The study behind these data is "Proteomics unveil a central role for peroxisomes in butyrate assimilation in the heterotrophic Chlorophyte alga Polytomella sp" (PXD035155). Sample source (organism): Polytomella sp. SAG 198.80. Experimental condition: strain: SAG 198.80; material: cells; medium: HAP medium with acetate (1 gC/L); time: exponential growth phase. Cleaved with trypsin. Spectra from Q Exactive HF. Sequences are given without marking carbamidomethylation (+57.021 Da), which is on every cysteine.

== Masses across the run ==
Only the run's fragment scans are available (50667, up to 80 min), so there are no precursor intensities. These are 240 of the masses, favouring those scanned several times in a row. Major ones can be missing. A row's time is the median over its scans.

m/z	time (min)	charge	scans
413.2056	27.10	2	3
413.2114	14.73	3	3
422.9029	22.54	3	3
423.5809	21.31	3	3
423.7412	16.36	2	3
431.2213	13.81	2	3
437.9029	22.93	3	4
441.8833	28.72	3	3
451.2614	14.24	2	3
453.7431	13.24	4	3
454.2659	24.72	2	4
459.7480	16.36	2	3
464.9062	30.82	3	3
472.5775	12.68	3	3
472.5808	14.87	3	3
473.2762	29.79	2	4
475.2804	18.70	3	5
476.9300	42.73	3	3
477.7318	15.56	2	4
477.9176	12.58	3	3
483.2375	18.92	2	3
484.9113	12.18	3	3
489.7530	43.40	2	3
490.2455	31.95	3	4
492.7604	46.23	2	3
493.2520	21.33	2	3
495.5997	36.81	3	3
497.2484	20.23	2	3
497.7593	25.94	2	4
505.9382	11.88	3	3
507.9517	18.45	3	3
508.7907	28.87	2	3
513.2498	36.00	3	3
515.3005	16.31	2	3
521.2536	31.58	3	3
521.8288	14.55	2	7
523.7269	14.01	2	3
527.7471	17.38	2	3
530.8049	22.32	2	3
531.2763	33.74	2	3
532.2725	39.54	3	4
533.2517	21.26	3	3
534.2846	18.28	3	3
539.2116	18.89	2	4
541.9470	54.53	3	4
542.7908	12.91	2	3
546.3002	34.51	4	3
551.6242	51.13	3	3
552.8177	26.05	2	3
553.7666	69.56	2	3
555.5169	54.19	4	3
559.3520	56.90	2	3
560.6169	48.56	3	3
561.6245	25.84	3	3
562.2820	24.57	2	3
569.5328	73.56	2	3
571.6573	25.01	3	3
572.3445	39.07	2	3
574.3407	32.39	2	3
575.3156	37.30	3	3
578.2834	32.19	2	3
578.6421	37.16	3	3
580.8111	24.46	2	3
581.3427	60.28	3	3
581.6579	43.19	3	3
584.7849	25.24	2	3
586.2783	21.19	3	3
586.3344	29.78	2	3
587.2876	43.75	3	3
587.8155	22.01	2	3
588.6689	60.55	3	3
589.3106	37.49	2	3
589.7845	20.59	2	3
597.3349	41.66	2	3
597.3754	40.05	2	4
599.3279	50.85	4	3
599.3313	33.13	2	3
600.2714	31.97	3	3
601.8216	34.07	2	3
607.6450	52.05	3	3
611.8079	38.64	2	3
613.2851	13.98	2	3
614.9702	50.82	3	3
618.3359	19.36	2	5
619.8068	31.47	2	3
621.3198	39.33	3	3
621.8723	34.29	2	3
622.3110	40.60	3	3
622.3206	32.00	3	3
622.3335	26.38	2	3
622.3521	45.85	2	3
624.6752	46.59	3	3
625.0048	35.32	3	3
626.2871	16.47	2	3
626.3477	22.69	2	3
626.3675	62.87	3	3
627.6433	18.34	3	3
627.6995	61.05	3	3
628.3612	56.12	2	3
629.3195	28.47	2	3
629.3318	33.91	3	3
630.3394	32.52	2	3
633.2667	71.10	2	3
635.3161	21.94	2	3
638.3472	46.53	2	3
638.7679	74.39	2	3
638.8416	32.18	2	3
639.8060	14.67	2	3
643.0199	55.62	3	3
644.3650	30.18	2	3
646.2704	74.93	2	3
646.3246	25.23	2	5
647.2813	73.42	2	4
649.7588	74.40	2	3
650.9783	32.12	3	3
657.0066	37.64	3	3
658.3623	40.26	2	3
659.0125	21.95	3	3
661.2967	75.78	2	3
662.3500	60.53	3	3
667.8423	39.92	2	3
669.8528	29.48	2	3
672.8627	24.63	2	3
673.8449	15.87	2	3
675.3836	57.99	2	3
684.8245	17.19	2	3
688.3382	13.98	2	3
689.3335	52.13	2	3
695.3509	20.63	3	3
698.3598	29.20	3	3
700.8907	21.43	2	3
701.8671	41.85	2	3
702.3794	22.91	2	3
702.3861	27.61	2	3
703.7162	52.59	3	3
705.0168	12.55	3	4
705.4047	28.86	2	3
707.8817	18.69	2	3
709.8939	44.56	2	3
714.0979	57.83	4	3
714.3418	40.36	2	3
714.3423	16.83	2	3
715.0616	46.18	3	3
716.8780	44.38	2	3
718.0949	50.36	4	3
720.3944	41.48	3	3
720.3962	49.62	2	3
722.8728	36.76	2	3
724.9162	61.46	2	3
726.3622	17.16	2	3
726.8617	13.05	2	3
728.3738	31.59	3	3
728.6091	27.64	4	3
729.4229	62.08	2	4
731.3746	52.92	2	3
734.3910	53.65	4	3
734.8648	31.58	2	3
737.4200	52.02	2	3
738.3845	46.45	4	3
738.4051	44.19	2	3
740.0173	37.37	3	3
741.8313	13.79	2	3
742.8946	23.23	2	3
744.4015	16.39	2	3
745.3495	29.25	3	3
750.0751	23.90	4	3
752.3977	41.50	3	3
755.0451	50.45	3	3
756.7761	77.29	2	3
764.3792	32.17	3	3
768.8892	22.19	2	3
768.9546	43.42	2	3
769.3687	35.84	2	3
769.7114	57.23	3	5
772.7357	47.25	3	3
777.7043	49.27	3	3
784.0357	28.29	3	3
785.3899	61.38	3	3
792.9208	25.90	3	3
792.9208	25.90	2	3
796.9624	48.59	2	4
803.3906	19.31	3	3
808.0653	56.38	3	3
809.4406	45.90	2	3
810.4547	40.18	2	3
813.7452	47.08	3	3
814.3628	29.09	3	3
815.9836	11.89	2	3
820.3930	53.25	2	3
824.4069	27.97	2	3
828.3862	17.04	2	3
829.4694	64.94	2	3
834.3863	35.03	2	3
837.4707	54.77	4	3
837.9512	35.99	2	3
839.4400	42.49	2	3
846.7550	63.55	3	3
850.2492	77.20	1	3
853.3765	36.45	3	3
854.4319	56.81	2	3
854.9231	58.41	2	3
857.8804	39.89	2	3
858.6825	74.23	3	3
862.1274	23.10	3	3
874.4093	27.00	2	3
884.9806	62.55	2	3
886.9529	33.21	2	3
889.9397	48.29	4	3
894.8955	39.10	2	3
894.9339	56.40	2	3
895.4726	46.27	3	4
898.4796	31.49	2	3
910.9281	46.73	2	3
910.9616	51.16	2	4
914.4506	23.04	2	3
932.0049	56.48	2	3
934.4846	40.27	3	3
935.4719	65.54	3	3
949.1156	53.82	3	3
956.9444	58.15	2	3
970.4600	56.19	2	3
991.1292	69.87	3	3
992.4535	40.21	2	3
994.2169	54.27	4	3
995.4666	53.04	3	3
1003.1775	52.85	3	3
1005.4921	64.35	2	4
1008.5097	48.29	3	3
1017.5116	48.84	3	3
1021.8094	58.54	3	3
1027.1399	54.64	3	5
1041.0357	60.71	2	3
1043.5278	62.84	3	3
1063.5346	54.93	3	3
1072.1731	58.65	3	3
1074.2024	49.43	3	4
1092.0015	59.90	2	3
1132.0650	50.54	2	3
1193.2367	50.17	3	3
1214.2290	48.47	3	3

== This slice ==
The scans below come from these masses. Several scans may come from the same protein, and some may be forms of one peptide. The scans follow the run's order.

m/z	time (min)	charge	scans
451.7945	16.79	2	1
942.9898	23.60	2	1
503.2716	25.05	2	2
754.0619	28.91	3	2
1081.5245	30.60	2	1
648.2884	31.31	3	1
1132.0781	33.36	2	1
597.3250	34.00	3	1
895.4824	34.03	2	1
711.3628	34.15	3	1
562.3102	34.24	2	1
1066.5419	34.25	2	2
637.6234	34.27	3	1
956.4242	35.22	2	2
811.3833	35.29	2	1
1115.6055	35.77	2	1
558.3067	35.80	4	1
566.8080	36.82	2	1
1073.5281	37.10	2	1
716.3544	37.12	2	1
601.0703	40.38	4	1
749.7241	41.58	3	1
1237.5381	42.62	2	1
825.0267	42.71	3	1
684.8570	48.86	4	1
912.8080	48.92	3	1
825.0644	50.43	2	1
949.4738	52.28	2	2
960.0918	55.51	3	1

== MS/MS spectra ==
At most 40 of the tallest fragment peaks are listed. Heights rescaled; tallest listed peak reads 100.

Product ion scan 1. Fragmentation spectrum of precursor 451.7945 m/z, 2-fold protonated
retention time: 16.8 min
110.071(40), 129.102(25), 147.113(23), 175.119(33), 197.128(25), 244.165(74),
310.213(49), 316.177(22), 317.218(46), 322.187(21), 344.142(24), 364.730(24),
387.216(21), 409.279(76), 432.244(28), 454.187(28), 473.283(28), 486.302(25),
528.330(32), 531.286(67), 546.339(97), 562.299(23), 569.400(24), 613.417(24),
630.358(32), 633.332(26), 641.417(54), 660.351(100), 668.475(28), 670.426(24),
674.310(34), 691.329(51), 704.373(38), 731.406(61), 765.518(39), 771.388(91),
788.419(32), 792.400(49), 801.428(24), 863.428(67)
Putative peptide: HPVIVLPK 0.99
From: Adenosine kinase (PPAR00522_LOCUS11291, A0A7S0YGI6, Polytomella parva)
Peak annotations:
110.071 imm. H
129.102 y(1)-H2O
147.113 y(1)
244.165 y(2)
310.213 int. PVI
316.177 b(3)-H2O
409.279 int. PVIV
528.330 b(5)-H2O
546.339 b(5)
569.400 y(5)
641.417 b(6)-H2O
668.475 y(6)
765.518 y(7)

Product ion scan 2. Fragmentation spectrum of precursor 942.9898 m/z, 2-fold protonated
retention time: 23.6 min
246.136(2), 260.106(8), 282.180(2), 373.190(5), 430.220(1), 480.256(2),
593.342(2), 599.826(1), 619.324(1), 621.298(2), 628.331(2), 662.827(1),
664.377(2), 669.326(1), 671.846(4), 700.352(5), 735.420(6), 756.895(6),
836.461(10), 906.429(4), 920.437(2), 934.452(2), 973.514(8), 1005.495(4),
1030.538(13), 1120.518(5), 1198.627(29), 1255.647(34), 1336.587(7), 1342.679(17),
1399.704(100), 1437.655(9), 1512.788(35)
Putative peptide: VCIIGSGPAGHTAAIYAAR 0.99
From: Thioredoxin reductase (PPAR00522_LOCUS14287, A0A7S0V3V0, Polytomella parva)
Peak annotations:
260.106 b(2)
373.190 b(3)
480.256 y(4)
593.342 y(5)
599.826 y(12)^2+
619.324 y(13)-H2O^2+
628.331 y(13)^2+
664.377 y(6)
671.846 y(14)^2+
700.352 y(15)^2+
735.420 y(7)
756.895 y(16)^2+
836.461 y(8)
973.514 y(9)
1030.538 y(10)
1198.627 y(12)
1255.647 y(13)
1342.679 y(14)
1399.704 y(15)
1512.788 y(16)

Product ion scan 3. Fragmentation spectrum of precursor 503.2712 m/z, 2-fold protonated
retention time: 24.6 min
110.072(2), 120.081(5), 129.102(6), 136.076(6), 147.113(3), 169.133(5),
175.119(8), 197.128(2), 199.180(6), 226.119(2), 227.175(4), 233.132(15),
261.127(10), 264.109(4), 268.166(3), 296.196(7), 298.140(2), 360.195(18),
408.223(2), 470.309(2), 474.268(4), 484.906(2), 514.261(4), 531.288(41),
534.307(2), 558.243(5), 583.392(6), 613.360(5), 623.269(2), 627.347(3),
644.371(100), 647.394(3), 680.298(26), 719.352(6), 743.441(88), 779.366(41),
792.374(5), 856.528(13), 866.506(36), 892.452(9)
Putative peptide: ILVGFEDGR 0.99
From: WDR36/Utp21 N-terminal domain-containing protein (PPAR00522_LOCUS16480, A0A7S0VDE9, Polytomella parva)
Peak annotations:
120.081 imm. F
175.119 y(1)
199.180 a(2)
227.175 b(2)
680.298 y(6)
779.366 y(7)
892.452 y(8)

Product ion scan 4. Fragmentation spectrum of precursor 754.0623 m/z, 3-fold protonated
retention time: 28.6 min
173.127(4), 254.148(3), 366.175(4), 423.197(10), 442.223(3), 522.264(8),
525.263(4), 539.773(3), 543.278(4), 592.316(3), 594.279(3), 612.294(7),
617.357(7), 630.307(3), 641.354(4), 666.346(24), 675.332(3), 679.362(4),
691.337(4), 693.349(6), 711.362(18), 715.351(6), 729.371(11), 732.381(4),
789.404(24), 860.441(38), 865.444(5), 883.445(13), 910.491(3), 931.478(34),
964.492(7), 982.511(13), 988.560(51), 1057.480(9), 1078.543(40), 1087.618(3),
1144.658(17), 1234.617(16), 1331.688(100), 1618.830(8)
Putative peptide: TVPGSTVTSVPGVFAAGDVQDKK 0.90
From: Thioredoxin reductase (PPAR00522_LOCUS14287, A0A7S0V3V0, Polytomella parva)
Peak annotations:
173.127 a(2)
254.148 int. VPG
442.223 b(5)
525.263 b(6)-H2O
539.773 y(10)^2+
543.278 b(6)
617.357 y(5)
666.346 y(13)^2+
715.351 y(6)-NH3
732.381 y(6)
789.404 y(7)
860.441 y(8)
931.478 y(9)
1078.543 y(10)
1331.688 y(13)
1618.830 y(16)

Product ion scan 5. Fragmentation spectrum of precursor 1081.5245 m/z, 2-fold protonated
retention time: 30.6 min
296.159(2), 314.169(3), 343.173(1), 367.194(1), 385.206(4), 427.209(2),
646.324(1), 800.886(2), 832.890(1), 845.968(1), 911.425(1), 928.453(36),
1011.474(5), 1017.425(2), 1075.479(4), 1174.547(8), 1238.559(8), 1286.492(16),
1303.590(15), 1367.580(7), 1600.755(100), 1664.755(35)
Putative peptide: ELAALPTVEYM(ox)PGGAGQNTAR 0.90
From: Adenosine kinase (PPAR00522_LOCUS11291, A0A7S0YGI6, Polytomella parva)
Peak annotations:
296.159 b(3)-H2O
314.169 b(3)
367.194 b(4)-H2O
385.206 b(4)
646.324 y(6)
800.886 y(16)-CH4SO^2+
832.890 y(16)^2+
911.425 y(10)-NH3
928.453 y(10)
1075.479 y(11)
1174.547 y(12)-CH4SO
1238.559 y(12)
1303.590 y(13)-CH4SO
1367.580 y(13)
1600.755 y(16)-CH4SO
1664.755 y(16)

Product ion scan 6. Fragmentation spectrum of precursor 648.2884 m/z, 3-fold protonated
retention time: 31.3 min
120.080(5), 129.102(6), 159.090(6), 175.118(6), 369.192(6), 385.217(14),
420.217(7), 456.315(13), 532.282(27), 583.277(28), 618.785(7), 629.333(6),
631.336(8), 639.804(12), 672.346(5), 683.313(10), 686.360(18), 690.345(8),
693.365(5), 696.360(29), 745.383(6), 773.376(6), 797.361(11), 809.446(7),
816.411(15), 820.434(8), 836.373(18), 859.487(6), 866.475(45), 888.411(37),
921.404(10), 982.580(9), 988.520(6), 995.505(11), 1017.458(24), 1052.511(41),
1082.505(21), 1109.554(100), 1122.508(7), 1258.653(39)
Putative peptide: RLDFPGSDEENGFW(diox)NK 0.85
From: Thioredoxin reductase (PPAR00522_LOCUS14287, A0A7S0V3V0, Polytomella parva)
Peak annotations:
120.080 imm. F
129.102 y(1)-H2O
159.090 imm. W
385.217 b(3)
532.282 b(4)
629.333 b(5)
683.313 y(5)
686.360 b(6)
773.376 b(7)
797.361 y(6)
888.411 b(8)
1017.458 b(9)

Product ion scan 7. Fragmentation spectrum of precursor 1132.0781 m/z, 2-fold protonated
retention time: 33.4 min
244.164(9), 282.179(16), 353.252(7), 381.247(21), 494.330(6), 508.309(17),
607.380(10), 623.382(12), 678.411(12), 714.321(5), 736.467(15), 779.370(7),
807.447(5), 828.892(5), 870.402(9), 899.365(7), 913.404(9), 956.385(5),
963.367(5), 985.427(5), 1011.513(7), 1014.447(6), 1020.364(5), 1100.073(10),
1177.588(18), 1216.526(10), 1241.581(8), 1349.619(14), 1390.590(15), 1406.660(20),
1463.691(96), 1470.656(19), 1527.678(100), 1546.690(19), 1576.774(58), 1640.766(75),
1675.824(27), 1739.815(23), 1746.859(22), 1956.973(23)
Putative peptide: NKPIAVIGGGDSAM(ox)EEAVFLTK 0.90
From: Thioredoxin reductase (PPAR00522_LOCUS14287, A0A7S0V3V0, Polytomella parva)
Peak annotations:
282.179 int. PIA
381.247 int. PIAV
494.330 int. PIAVI
508.309 y(4)
607.380 y(5)
623.382 b(6)
678.411 y(6)
736.467 b(7)
807.447 y(7)
828.892 b(17)^2+
1100.073 prec-CH4SO^2+
1241.581 y(11)
1406.660 y(14)-CH4SO
1463.691 y(15)-CH4SO
1470.656 y(14)
1527.678 y(15)
1576.774 y(16)-CH4SO
1640.766 y(16)
1739.815 y(17)

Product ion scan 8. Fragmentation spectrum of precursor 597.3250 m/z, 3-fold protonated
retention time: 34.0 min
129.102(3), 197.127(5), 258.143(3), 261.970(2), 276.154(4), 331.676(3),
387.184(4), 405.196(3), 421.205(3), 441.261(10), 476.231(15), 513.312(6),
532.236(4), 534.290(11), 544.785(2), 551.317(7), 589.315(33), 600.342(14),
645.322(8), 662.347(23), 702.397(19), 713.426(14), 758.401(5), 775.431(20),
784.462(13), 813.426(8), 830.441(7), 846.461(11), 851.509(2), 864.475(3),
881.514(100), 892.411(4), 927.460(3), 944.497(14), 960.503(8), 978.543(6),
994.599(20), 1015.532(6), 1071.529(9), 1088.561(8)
Putative peptide: KYEIQLANQILAEEK 0.99
From: Adenosine kinase (PPAR00522_LOCUS11291, A0A7S0YGI6, Polytomella parva)
Peak annotations:
129.102 y(1)-H2O
258.143 y(2)-H2O
276.154 y(2)
331.676 b(5)^2+
387.184 y(3)-H2O
405.196 y(3)
421.205 b(3)
476.231 y(4)
534.290 b(4)
544.785 b(9)^2+
589.315 y(5)
645.322 b(5)-NH3
662.347 b(5)
702.397 y(6)
758.401 b(6)-NH3
775.431 b(6)
813.426 y(7)-NH3
846.461 b(7)
944.497 y(8)
960.503 b(8)
1015.532 y(9)
1071.529 b(9)-NH3
1088.561 b(9)

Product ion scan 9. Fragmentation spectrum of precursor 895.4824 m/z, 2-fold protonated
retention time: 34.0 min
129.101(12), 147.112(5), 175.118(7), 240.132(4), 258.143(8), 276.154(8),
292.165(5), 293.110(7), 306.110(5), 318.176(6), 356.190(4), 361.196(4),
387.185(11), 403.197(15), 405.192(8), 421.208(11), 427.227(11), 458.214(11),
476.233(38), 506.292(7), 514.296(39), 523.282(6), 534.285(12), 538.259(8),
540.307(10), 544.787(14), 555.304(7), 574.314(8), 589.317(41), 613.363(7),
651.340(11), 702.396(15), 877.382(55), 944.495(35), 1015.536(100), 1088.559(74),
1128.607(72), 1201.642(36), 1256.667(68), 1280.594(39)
Same neutral mass as scan 8, in a different charge state and at about the same time. The peaks in common include scan 8's b(9)^2+, y(2), y(3), y(4), y(5), y(6), y(8) and y(9).
Putative peptide: KYEIQLANQILAEEK 0.99
From: Adenosine kinase (PPAR00522_LOCUS11291, A0A7S0YGI6, Polytomella parva)
Peak annotations:
129.101 y(1)-H2O
147.112 y(1)
258.143 y(2)-H2O
276.154 y(2)
292.165 b(2)
293.110 int. YE
356.190 int. NQI
387.185 y(3)-H2O
403.197 b(3)-H2O
405.192 y(3)
421.208 b(3)
427.227 int. QLAN
458.214 y(4)-H2O
476.233 y(4)
506.292 a(4)
534.285 b(4)
544.787 b(9)^2+
589.317 y(5)
702.396 y(6)
944.495 y(8)
1015.536 y(9)
1088.559 b(9)
1128.607 y(10)
1201.642 b(10)
1256.667 y(11)

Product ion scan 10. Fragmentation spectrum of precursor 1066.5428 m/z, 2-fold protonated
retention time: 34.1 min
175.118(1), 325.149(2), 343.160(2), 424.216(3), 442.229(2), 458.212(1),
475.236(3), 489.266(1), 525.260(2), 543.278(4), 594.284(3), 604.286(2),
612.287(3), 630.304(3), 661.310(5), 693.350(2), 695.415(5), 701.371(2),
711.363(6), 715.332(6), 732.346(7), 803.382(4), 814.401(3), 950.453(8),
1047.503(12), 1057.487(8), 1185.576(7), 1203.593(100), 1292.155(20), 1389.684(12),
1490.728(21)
Against scan 4, this peptide measures about 128.09 Da lighter. Recurring here: that scan's b(5) and b(6). Moved by the same mass: scan 4's y(5) to 489.266 (y(4) here), y(6) to 604.286 (y(5) here), y(7) to 661.310 (y(6) here), y(8) to 732.346 (y(7) here), y(9) to 803.382 (y(8) here).
Putative peptide: TVPGSTVTSVPGVFAAGDVQDK 0.99
From: Thioredoxin reductase (PPAR00522_LOCUS14287, A0A7S0V3V0, Polytomella parva)
Peak annotations:
343.160 int. DVQ
424.216 b(5)-H2O
442.229 b(5)
489.266 y(4)
525.260 b(6)-H2O
543.278 b(6)
604.286 y(5)
661.310 y(6)
715.332 y(7)-NH3
732.346 y(7)
803.382 y(8)
950.453 y(9)
1185.576 y(12)-H2O
1203.593 y(12)
1389.684 y(14)
1490.728 y(15)

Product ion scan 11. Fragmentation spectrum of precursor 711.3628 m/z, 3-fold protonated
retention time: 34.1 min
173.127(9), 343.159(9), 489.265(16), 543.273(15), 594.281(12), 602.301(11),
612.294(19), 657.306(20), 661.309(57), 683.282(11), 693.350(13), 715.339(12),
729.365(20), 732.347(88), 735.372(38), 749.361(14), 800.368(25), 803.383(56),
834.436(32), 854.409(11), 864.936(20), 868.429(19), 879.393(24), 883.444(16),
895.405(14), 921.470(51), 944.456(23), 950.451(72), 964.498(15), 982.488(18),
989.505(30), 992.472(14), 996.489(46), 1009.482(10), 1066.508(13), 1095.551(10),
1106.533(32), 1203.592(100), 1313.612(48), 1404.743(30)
The same neutral mass as scan 10, at another charge and at about the same time. The peaks in common include scan 10's b(6), y(4), y(6), y(7), y(8), y(9) and y(12).
Putative peptide: TVPGSTVTSVPGVFAAGDVQDK 0.90
From: Thioredoxin reductase (PPAR00522_LOCUS14287, A0A7S0V3V0, Polytomella parva)
Peak annotations:
173.127 a(2)
343.159 int. DVQ
489.265 y(4)
543.273 b(6)
602.301 y(12)^2+
661.309 y(6)
732.347 y(7)
803.383 y(8)
950.451 y(9)
1106.533 y(11)
1203.592 y(12)

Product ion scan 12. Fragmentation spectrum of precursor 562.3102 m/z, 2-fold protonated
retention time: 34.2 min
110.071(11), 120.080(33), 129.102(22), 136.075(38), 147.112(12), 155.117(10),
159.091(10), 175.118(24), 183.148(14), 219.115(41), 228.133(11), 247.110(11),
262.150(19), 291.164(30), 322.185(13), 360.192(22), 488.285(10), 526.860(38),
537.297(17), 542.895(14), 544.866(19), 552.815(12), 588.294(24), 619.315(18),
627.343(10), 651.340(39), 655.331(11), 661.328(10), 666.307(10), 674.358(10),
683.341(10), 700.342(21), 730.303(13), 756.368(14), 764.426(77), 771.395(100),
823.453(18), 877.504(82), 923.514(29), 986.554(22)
Putative peptide: M(ox)VLLNFVSGK 0.99
From: WDR36/Utp21 N-terminal domain-containing protein (PPAR00522_LOCUS16480, A0A7S0VDE9, Polytomella parva)
Peak annotations:
120.080 imm. F
129.102 y(1)-H2O
147.112 y(1)
219.115 a(2)
247.110 b(2)
291.164 y(3)
360.192 b(3)
488.285 int. LLNF
537.297 y(5)
651.340 y(6)
764.426 y(7)
877.504 y(8)

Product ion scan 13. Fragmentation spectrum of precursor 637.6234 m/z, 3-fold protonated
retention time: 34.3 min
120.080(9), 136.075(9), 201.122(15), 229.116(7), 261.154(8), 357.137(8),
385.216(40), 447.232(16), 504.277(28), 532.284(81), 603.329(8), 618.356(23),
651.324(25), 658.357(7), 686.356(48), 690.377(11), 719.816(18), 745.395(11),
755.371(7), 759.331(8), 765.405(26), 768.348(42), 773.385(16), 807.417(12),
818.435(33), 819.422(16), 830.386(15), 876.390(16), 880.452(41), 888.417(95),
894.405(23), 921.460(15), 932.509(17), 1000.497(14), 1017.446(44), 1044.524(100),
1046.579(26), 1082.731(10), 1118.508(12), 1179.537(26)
Relative to scan 6, the neutral mass is about 32.00 Da lighter. The peaks in common include that scan's b(3), b(4), b(6), b(7), b(8) and b(9). Shifted by that mass: that scan's y(5) to 651.324.
Putative peptide: RLDFPGSDEENGFWNK 0.99
From: Thioredoxin reductase (PPAR00522_LOCUS14287, A0A7S0V3V0, Polytomella parva)
Peak annotations:
120.080 imm. F
201.122 int. LD-CO
229.116 int. LD
261.154 y(2)
357.137 int. PGSD
385.216 b(3)
447.232 y(3)
532.284 b(4)
651.324 y(5)
686.356 b(6)
745.395 a(7)
755.371 b(7)-H2O
773.385 b(7)
876.390 y(7)-H2O
888.417 b(8)
894.405 y(7)
1017.446 b(9)

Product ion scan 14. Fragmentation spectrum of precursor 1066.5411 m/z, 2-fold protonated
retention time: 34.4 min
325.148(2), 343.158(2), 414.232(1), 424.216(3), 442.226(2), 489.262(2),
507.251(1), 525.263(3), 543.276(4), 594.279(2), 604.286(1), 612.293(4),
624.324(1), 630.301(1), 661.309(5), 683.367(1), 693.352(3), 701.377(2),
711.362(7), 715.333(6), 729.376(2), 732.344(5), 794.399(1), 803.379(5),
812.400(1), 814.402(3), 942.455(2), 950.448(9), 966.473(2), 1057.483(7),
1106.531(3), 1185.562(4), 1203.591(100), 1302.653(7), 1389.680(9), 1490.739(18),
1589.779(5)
Same neutral mass as scan 11, in a different charge state and at about the same time. Shared peaks include that scan's b(6), y(4), y(6), y(7), y(8), y(9), y(11) and y(12).
Putative peptide: TVPGSTVTSVPGVFAAGDVQDK 0.99
From: Thioredoxin reductase (PPAR00522_LOCUS14287, A0A7S0V3V0, Polytomella parva)
Peak annotations:
343.158 int. DVQ
414.232 a(5)
424.216 b(5)-H2O
442.226 b(5)
489.262 y(4)
525.263 b(6)-H2O
543.276 b(6)
604.286 y(5)
624.324 b(7)-H2O
661.309 y(6)
732.344 y(7)
803.379 y(8)
812.400 b(9)-H2O
950.448 y(9)
966.473 y(20)^2+
1106.531 y(11)
1185.562 y(12)-H2O
1203.591 y(12)
1302.653 y(13)
1389.680 y(14)
1490.739 y(15)
1589.779 y(16)

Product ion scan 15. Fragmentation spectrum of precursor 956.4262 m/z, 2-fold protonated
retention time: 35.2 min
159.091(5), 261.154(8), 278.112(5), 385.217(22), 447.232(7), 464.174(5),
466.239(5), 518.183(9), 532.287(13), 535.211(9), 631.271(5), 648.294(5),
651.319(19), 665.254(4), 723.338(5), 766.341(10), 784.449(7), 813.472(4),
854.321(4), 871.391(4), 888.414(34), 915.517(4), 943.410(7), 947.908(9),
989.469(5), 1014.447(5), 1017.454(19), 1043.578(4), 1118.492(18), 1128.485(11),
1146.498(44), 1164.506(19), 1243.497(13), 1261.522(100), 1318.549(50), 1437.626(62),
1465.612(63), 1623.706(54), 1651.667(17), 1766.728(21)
Against scan 13, this peptide measures about 0.99 Da heavier. Shared peaks include that scan's b(3), b(4), b(8), b(9), y(2), y(3) and y(5).
Putative peptide: RLDFPGSDEEN(deam)GFWNK 0.99
From: Thioredoxin reductase (PPAR00522_LOCUS14287, A0A7S0V3V0, Polytomella parva)
Peak annotations:
159.091 imm. W
261.154 y(2)
385.217 b(3)
447.232 y(3)
532.287 b(4)
631.271 b(11)^2+
651.319 y(5)
766.341 y(6)
871.391 b(8)-NH3
888.414 b(8)
947.908 prec-NH3^2+
1017.454 b(9)
1128.485 b(10)-H2O
1146.498 b(10)
1261.522 b(11)
1318.549 b(12)
1437.626 a(13)
1465.612 b(13)

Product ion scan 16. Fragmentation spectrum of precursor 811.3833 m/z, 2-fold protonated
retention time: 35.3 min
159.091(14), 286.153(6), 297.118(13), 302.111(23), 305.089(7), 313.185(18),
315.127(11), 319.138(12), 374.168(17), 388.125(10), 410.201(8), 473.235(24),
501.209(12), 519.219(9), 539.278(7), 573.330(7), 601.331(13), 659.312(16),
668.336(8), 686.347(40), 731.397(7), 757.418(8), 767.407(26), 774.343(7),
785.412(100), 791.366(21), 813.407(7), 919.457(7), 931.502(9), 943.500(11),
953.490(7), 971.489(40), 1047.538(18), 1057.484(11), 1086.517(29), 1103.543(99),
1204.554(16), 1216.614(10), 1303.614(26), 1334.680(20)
Putative peptide: SGCTLPSKPEFVWN 0.99
From: Adenosine kinase (PPAR00522_LOCUS11291, A0A7S0YGI6, Polytomella parva)
Peak annotations:
159.091 imm. W
286.153 int. VW
302.111 y(2)-NH3
305.089 b(3)
313.185 int. PSK
319.138 y(2)
374.168 int. PEF
388.125 b(4)-H2O
473.235 int. PEFV
501.209 b(5)-H2O
519.219 b(5)
539.278 int. PSKPE
659.312 int. PEFVW
686.347 int. PSKPEF
774.343 y(6)-NH3
791.366 y(6)
919.457 y(7)
1057.484 b(10)
1086.517 y(9)-NH3
1103.543 y(9)
1204.554 b(11)
1216.614 y(10)
1303.614 b(12)

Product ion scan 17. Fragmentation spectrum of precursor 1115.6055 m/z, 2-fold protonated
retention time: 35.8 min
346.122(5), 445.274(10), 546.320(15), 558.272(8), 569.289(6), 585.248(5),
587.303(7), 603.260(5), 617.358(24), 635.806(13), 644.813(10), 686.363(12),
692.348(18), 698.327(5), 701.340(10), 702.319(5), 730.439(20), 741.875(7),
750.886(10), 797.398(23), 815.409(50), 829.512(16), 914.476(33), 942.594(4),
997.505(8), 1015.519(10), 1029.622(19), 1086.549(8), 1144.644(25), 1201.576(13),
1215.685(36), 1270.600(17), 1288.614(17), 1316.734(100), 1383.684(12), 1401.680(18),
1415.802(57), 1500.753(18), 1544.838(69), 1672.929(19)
Putative peptide: VLTDEKEVTADSIVIATGAVAK 0.99
From: Thioredoxin reductase (PPAR00522_LOCUS14287, A0A7S0V3V0, Polytomella parva)
Peak annotations:
346.122 int. TDE
445.274 y(5)
546.320 y(6)
558.272 b(5)
617.358 y(7)
635.806 b(12)-H2O^2+
644.813 b(12)^2+
686.363 b(6)
692.348 b(13)-H2O^2+
730.439 y(8)
741.875 b(14)-H2O^2+
750.886 b(14)^2+
797.398 b(7)-H2O
815.409 b(7)
829.512 y(9)
914.476 b(8)
942.594 y(10)
997.505 b(9)-H2O
1015.519 b(9)
1029.622 y(11)
1086.549 b(10)
1144.644 y(12)
1201.576 b(11)
1215.685 y(13)
1270.600 b(12)-H2O
1288.614 b(12)
1316.734 y(14)
1383.684 b(13)-H2O
1401.680 b(13)
1415.802 y(15)
1500.753 b(14)
1544.838 y(16)
1672.929 y(17)

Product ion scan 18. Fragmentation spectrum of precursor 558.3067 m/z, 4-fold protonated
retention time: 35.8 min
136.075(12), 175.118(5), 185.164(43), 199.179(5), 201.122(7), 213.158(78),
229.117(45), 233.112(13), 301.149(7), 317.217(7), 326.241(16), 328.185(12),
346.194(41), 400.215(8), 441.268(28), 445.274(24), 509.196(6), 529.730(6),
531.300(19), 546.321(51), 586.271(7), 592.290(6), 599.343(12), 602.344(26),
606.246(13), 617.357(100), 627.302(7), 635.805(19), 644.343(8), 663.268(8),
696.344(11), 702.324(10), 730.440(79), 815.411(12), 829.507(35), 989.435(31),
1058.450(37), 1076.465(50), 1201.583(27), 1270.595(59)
Same neutral mass as scan 17, in a different charge state and at about the same time. Shared peaks include scan 17's b(7), b(11), y(5), y(6), y(7), y(8) and y(9).
Putative peptide: VLTDEKEVTADSIVIATGAVAK 0.90
From: Thioredoxin reductase (PPAR00522_LOCUS14287, A0A7S0V3V0, Polytomella parva)
Peak annotations:
185.164 a(2)
201.122 y(2)-NH3
213.158 b(2)
229.117 int. EV
301.149 int. ATGA
317.217 y(3)
326.241 int. IVI
445.274 y(5)
546.321 y(6)
592.290 b(11)-H2O^2+
599.343 y(7)-H2O
617.357 y(7)
635.805 b(12)-H2O^2+
730.440 y(8)
815.411 b(7)
829.507 y(9)
1201.583 b(11)
1270.595 b(12)-H2O

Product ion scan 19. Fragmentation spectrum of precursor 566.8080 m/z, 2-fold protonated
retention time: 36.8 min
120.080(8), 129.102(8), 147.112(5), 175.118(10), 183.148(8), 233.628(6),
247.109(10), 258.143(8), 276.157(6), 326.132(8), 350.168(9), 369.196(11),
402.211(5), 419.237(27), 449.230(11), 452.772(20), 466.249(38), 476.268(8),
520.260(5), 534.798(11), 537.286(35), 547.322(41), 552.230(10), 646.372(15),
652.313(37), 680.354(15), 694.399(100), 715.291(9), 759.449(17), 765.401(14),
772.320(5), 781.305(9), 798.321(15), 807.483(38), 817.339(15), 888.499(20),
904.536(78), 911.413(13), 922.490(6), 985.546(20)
Putative peptide: (ac)-GEPLFKPFR 0.98
From: WDR36/Utp21 N-terminal domain-containing protein (PPAR00522_LOCUS16480, A0A7S0VDE9, Polytomella parva)
Peak annotations:
120.080 imm. F
175.118 y(1)
326.132 b(3)
402.211 y(3)-NH3
419.237 y(3)
452.772 y(7)^2+
694.399 y(5)
807.483 y(6)
904.536 y(7)

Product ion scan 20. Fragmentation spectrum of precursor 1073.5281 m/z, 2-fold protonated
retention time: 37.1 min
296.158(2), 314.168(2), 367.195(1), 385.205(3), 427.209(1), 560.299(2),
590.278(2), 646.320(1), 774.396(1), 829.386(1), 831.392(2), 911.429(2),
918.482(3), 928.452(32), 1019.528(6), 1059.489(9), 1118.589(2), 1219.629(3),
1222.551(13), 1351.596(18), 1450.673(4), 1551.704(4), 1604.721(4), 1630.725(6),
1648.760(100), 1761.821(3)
Relative to scan 5, this peptide measures about 15.99 Da lighter. Shared peaks include scan 5's b(3), b(4), y(6) and y(10). Shifted by that mass: that scan's y(11) to 1059.489, y(12) to 1222.551, y(13) to 1351.596, y(16) to 1648.760.
Putative peptide: ELAALPTVEYMPGGAGQNTAR 0.99
From: Adenosine kinase (PPAR00522_LOCUS11291, A0A7S0YGI6, Polytomella parva)
Peak annotations:
296.158 b(3)-H2O
314.168 b(3)
367.195 b(4)-H2O
385.205 b(4)
590.278 int. PTVEY
646.320 y(6)
831.392 y(9)
911.429 y(10)-NH3
928.452 y(10)
1059.489 y(11)
1222.551 y(12)
1351.596 y(13)
1450.673 y(14)
1551.704 y(15)
1648.760 y(16)
Likely interfering peptide: GFINSDCMTVTGSTIGENLK (2+), giving y(5) 560.299, y(9) 918.482, y(10) 1019.528, y(11) 1118.589

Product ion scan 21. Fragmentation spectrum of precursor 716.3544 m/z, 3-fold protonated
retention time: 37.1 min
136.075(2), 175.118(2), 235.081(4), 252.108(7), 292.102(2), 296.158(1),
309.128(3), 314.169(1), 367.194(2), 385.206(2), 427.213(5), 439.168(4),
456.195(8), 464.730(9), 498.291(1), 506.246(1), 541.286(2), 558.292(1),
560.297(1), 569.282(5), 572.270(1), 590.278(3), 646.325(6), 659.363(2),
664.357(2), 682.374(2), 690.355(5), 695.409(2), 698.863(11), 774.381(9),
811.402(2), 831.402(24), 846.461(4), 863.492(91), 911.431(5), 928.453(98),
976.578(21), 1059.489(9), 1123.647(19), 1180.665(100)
Putative peptide: ELAALPTVEYMPGGAGQNTAR picked at isotope +1 0.90
From: Adenosine kinase (PPAR00522_LOCUS11291, A0A7S0YGI6, Polytomella parva)
Peak annotations:
136.075 imm. Y
175.118 y(1)
296.158 b(3)-H2O
314.169 b(3)
367.194 b(4)-H2O
385.206 b(4)
427.213 int. PTVE
464.730 y(10)^2+
498.291 b(5)
572.270 y(5)-NH3
590.278 int. PTVEY
646.325 y(6)
774.381 y(8)
831.402 y(9)
911.431 y(10)-NH3
928.453 y(10)
1059.489 y(11)

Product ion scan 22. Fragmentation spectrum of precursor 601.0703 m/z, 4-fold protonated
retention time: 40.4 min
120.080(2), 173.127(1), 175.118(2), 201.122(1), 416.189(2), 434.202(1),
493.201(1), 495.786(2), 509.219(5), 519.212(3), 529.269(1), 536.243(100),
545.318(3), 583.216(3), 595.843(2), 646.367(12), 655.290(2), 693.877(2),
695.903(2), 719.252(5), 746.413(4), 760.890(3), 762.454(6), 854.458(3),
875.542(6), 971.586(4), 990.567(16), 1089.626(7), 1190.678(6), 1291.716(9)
Putative peptide: FGTQIFSETVTTVDLSKRPFK 0.90
From: Thioredoxin reductase (PPAR00522_LOCUS14287, A0A7S0V3V0, Polytomella parva)
Peak annotations:
120.080 imm. F
416.189 b(4)-H2O
434.202 b(4)
495.786 y(8)^2+
529.269 b(5)-H2O
545.318 y(9)^2+
595.843 y(10)^2+
646.367 y(11)^2+
695.903 y(12)^2+
746.413 y(13)^2+
762.454 y(6)
854.458 y(15)^2+
875.542 y(7)
990.567 y(8)
1089.626 y(9)
1190.678 y(10)
1291.716 y(11)

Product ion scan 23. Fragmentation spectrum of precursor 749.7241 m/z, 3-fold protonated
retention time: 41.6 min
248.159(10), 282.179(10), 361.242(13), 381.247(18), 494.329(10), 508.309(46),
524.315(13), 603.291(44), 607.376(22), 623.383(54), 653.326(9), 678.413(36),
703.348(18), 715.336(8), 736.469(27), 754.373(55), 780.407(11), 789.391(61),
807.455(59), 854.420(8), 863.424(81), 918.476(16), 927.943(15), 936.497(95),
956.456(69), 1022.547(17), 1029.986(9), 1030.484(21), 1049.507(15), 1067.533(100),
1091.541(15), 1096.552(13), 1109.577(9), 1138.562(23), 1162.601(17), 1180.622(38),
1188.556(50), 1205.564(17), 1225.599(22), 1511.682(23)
Compared with scan 7, the neutral mass is about 15.99 Da lighter. The peaks in common include that scan's b(6), b(7), y(4), y(5), y(6) and y(7). Shifted by that mass: that scan's y(11) to 1225.599, y(15) to 1511.682.
Putative peptide: NKPIAVIGGGDSAMEEAVFLTK 0.99
From: Thioredoxin reductase (PPAR00522_LOCUS14287, A0A7S0V3V0, Polytomella parva)
Peak annotations:
248.159 y(2)
282.179 int. PIA
361.242 y(3)
381.247 int. PIAV
494.329 int. PIAVI
508.309 y(4)
524.315 b(5)
607.376 y(5)
623.383 b(6)
678.413 y(6)
736.469 b(7)
807.455 y(7)
918.476 y(8)-H2O
936.497 y(8)
1022.547 b(11)
1067.533 y(9)
1109.577 b(12)
1138.562 y(10)
1162.601 b(13)-H2O
1180.622 b(13)
1225.599 y(11)
1511.682 y(15)

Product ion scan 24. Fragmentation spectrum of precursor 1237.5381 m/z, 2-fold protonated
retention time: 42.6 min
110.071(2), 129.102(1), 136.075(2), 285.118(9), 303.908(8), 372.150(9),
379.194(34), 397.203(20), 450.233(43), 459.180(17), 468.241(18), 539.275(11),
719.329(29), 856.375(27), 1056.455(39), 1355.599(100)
Putative peptide: QAITAAGSGCMAGLEAEHFISSHE 0.90
From: Thioredoxin reductase (PPAR00522_LOCUS14287, A0A7S0V3V0, Polytomella parva)
Peak annotations:
110.071 imm. H
285.118 y(2)
372.150 y(3)
397.203 b(4)-NH3
459.180 y(4)
468.241 b(5)-NH3
539.275 b(6)-NH3
719.329 y(6)
856.375 y(7)
1056.455 y(9)
1355.599 y(12)

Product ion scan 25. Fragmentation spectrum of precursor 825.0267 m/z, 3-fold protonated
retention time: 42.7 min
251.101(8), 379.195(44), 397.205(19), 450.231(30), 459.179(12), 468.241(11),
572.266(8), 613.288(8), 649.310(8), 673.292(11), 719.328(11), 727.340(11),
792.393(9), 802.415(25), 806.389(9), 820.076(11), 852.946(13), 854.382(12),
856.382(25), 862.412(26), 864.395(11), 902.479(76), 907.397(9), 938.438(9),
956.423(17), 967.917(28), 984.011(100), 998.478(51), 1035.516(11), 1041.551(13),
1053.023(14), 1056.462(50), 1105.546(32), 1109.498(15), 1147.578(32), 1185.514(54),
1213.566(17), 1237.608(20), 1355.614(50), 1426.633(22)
Compared with scan 24, this peptide measures about 1.00 Da lighter. The peaks in common include scan 24's y(4), y(6), y(7), y(9) and y(12).
Putative peptide: (pyro)-QAITAAGSGCM(ox)AGLEAEHFISSHE 0.90
From: Thioredoxin reductase (PPAR00522_LOCUS14287, A0A7S0V3V0, Polytomella parva)
Peak annotations:
379.195 b(4)-H2O
397.205 b(4)
450.231 b(5)-H2O
459.179 y(4)
468.241 b(5)
572.266 y(5)
719.328 y(6)
856.382 y(7)
1056.462 y(9)
1185.514 y(10)
1355.614 y(12)
1426.633 y(13)

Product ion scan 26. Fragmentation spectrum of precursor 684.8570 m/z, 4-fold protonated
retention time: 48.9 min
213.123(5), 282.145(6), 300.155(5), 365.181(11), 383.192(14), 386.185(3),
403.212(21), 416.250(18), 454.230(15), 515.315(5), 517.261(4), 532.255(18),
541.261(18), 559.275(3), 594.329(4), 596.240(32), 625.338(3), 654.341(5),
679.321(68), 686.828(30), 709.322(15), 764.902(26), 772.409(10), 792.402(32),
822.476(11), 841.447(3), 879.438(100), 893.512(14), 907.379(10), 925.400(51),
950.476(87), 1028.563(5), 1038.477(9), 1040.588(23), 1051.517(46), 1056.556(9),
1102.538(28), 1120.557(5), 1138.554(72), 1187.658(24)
Putative peptide: NHASGEITDLQVNGLFFAIGHVPATK 0.90
From: Thioredoxin reductase (PPAR00522_LOCUS14287, A0A7S0V3V0, Polytomella parva)
Peak annotations:
282.145 int. GEI-H2O
300.155 int. GEI
416.250 y(4)
515.315 y(5)
594.329 y(11)^2+
596.240 b(6)
709.322 b(7)
822.476 y(8)
841.447 y(16)-NH3^2+
893.512 y(9)
907.379 b(9)-H2O
925.400 b(9)
1038.477 b(10)
1040.588 y(10)
1102.538 b(21)-H2O^2+
1187.658 y(11)

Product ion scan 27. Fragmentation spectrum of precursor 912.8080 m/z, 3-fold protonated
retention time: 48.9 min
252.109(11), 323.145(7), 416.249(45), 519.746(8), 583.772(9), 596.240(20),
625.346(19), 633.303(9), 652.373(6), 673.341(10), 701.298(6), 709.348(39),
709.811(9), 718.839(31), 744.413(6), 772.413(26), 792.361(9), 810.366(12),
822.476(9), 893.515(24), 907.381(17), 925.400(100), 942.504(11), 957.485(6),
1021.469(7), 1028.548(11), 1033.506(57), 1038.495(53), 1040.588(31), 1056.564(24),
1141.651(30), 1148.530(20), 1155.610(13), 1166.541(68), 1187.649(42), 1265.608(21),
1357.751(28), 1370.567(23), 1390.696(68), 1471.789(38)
The same neutral mass as scan 26, at another charge and at about the same time. Shared peaks include scan 26's b(6), b(9), b(10), y(4), y(8), y(9), y(10) and y(11).
Putative peptide: NHASGEITDLQVNGLFFAIGHVPATK 0.99
From: Thioredoxin reductase (PPAR00522_LOCUS14287, A0A7S0V3V0, Polytomella parva)
Peak annotations:
252.109 b(2)
323.145 b(3)
416.249 y(4)
519.746 b(10)^2+
583.772 b(11)^2+
596.240 b(6)
633.303 b(12)^2+
652.373 y(6)
718.839 b(14)^2+
792.361 b(8)-H2O
810.366 b(8)
822.476 y(8)
893.515 y(9)
907.381 b(9)-H2O
925.400 b(9)
1021.469 b(10)-NH3
1038.495 b(10)
1040.588 y(10)
1148.530 b(11)-H2O
1155.610 y(22)-NH3^2+
1166.541 b(11)
1187.649 y(11)
1265.608 b(12)
1357.751 y(13)
1471.789 y(14)

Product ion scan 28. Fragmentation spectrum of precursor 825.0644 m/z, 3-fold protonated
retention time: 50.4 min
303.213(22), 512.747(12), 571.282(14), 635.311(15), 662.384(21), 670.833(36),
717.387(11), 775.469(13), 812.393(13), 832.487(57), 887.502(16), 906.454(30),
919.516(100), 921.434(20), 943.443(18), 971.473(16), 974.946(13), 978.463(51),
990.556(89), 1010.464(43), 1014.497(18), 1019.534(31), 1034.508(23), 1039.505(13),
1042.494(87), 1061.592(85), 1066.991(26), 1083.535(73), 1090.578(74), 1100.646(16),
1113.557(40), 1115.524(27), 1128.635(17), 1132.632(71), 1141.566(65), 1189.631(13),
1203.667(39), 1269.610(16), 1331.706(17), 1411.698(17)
Putative peptide: unidentified
Part of the spectrum fits: LLRPDCESAVQAAAASGLSLLSSR (3+), giving y(6) 662.384, y(7) 775.469, y(8) 832.487, y(9) 919.516, y(10) 990.556, b(9) 1042.494, y(11) 1061.592, y(12) 1132.632, b(10) 1141.566, y(13) 1203.667, b(13) 1411.698

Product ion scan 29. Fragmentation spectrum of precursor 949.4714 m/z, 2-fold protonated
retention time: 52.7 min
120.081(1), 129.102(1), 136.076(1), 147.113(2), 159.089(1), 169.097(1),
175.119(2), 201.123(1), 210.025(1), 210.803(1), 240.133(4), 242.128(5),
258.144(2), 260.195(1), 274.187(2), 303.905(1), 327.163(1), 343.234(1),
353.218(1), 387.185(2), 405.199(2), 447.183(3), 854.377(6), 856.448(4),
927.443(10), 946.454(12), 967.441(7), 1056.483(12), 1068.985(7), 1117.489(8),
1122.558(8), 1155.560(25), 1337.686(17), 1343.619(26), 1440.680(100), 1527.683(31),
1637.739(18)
Putative peptide: VSAISPGMVETEFFEVR 0.99
From: Uncharacterized protein (PPAR00522_LOCUS13412, A0A7S0V650, Polytomella parva)
Peak annotations:
120.081 imm. F
169.097 b(2)-H2O
175.119 y(1)
201.123 int. IS
240.133 b(3)-H2O
258.144 b(3)
274.187 y(2)
353.218 b(4)-H2O
927.443 y(7)
1056.483 y(8)
1155.560 y(9)
1343.619 y(11)
1440.680 y(12)
1527.683 y(13)

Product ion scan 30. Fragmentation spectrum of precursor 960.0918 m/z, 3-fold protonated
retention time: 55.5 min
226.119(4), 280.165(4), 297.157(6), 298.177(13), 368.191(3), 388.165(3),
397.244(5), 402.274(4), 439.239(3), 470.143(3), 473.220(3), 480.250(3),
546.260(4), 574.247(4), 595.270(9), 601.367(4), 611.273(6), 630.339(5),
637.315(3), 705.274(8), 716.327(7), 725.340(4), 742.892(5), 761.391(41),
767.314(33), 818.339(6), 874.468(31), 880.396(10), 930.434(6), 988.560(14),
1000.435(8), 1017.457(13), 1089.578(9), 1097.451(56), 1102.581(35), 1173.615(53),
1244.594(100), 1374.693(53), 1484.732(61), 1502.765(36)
Putative peptide: VCQWMLQAPQAASYFGCIGDDEFGK 0.90
From: Adenosine kinase (PPAR00522_LOCUS11291, A0A7S0YGI6, Polytomella parva)
Peak annotations:
297.157 int. QAP
368.191 int. APQA
388.165 b(3)
480.250 y(4)
574.247 b(4)
595.270 y(5)
705.274 b(5)
767.314 y(7)
880.396 y(8)
1000.435 b(8)-NH3
1017.457 b(8)
1097.451 y(10)

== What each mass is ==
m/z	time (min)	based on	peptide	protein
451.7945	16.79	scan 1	HPVIVLPK	Adenosine kinase (A0A7S0YGI6)
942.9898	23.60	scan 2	VCIIGSGPAGHTAAIYAAR	Thioredoxin reductase (A0A7S0V3V0)
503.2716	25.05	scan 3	ILVGFEDGR	WDR36/Utp21 N-terminal domain-containing protein (A0A7S0VDE9)
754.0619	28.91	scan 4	TVPGSTVTSVPGVFAAGDVQDKK	Thioredoxin reductase (A0A7S0V3V0)
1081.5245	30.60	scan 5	ELAALPTVEYM(ox)PGGAGQNTAR	Adenosine kinase (A0A7S0YGI6)
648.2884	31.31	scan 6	RLDFPGSDEENGFW(diox)NK	Thioredoxin reductase (A0A7S0V3V0)
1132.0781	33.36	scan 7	NKPIAVIGGGDSAM(ox)EEAVFLTK	Thioredoxin reductase (A0A7S0V3V0)
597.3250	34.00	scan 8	KYEIQLANQILAEEK	Adenosine kinase (A0A7S0YGI6)
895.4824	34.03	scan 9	KYEIQLANQILAEEK	Adenosine kinase (A0A7S0YGI6)
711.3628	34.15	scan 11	TVPGSTVTSVPGVFAAGDVQDK	Thioredoxin reductase (A0A7S0V3V0)
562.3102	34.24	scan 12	M(ox)VLLNFVSGK	WDR36/Utp21 N-terminal domain-containing protein (A0A7S0VDE9)
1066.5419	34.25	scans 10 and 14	TVPGSTVTSVPGVFAAGDVQDK	Thioredoxin reductase (A0A7S0V3V0)
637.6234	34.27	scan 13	RLDFPGSDEENGFWNK	Thioredoxin reductase (A0A7S0V3V0)
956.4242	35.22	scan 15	RLDFPGSDEEN(deam)GFWNK	Thioredoxin reductase (A0A7S0V3V0)
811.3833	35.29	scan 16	SGCTLPSKPEFVWN	Adenosine kinase (A0A7S0YGI6)
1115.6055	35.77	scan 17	VLTDEKEVTADSIVIATGAVAK	Thioredoxin reductase (A0A7S0V3V0)
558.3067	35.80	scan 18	VLTDEKEVTADSIVIATGAVAK	Thioredoxin reductase (A0A7S0V3V0)
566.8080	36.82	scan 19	(ac)-GEPLFKPFR	WDR36/Utp21 N-terminal domain-containing protein (A0A7S0VDE9)
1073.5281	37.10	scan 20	ELAALPTVEYMPGGAGQNTAR	Adenosine kinase (A0A7S0YGI6)
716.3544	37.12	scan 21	ELAALPTVEYMPGGAGQNTAR picked at isotope +1	Adenosine kinase (A0A7S0YGI6)
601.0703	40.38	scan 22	FGTQIFSETVTTVDLSKRPFK	Thioredoxin reductase (A0A7S0V3V0)
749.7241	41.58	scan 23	NKPIAVIGGGDSAMEEAVFLTK	Thioredoxin reductase (A0A7S0V3V0)
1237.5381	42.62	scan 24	QAITAAGSGCMAGLEAEHFISSHE	Thioredoxin reductase (A0A7S0V3V0)
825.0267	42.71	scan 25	(pyro)-QAITAAGSGCM(ox)AGLEAEHFISSHE	Thioredoxin reductase (A0A7S0V3V0)
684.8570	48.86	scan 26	NHASGEITDLQVNGLFFAIGHVPATK	Thioredoxin reductase (A0A7S0V3V0)
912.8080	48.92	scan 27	NHASGEITDLQVNGLFFAIGHVPATK	Thioredoxin reductase (A0A7S0V3V0)
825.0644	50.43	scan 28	unassigned	-
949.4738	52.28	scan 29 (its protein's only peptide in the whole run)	VSAISPGMVETEFFEVR	Uncharacterized protein (A0A7S0V650) (rests on one peptide)
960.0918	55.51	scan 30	VCQWMLQAPQAASYFGCIGDDEFGK	Adenosine kinase (A0A7S0YGI6)

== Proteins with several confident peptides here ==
- Scans 1, 5, 8, 9, 16, 20, 21 and 30: 5 peptides of Adenosine kinase (PPAR00522_LOCUS11291, A0A7S0YGI6, Polytomella parva). These scans cover residues 32-46, 53-98, 284-291 and 336-349 of its 349 residues.
- Scans 2, 4, 6, 7, 10, 11, 13, 14, 15, 17, 18, 22, 23, 24, 25, 26 and 27: 9 peptides of Thioredoxin reductase (PPAR00522_LOCUS14287, A0A7S0V3V0, Polytomella parva). These scans cover residues 9-27, 81-139, 156-177, 233-258, 274-296 and 299-322 of its 322 residues.
- Scans 3, 12 and 19: 3 peptides of WDR36/Utp21 N-terminal domain-containing protein (PPAR00522_LOCUS16480, A0A7S0VDE9, Polytomella parva). These scans cover residues 2-10 and 166-184 of its 552 residues.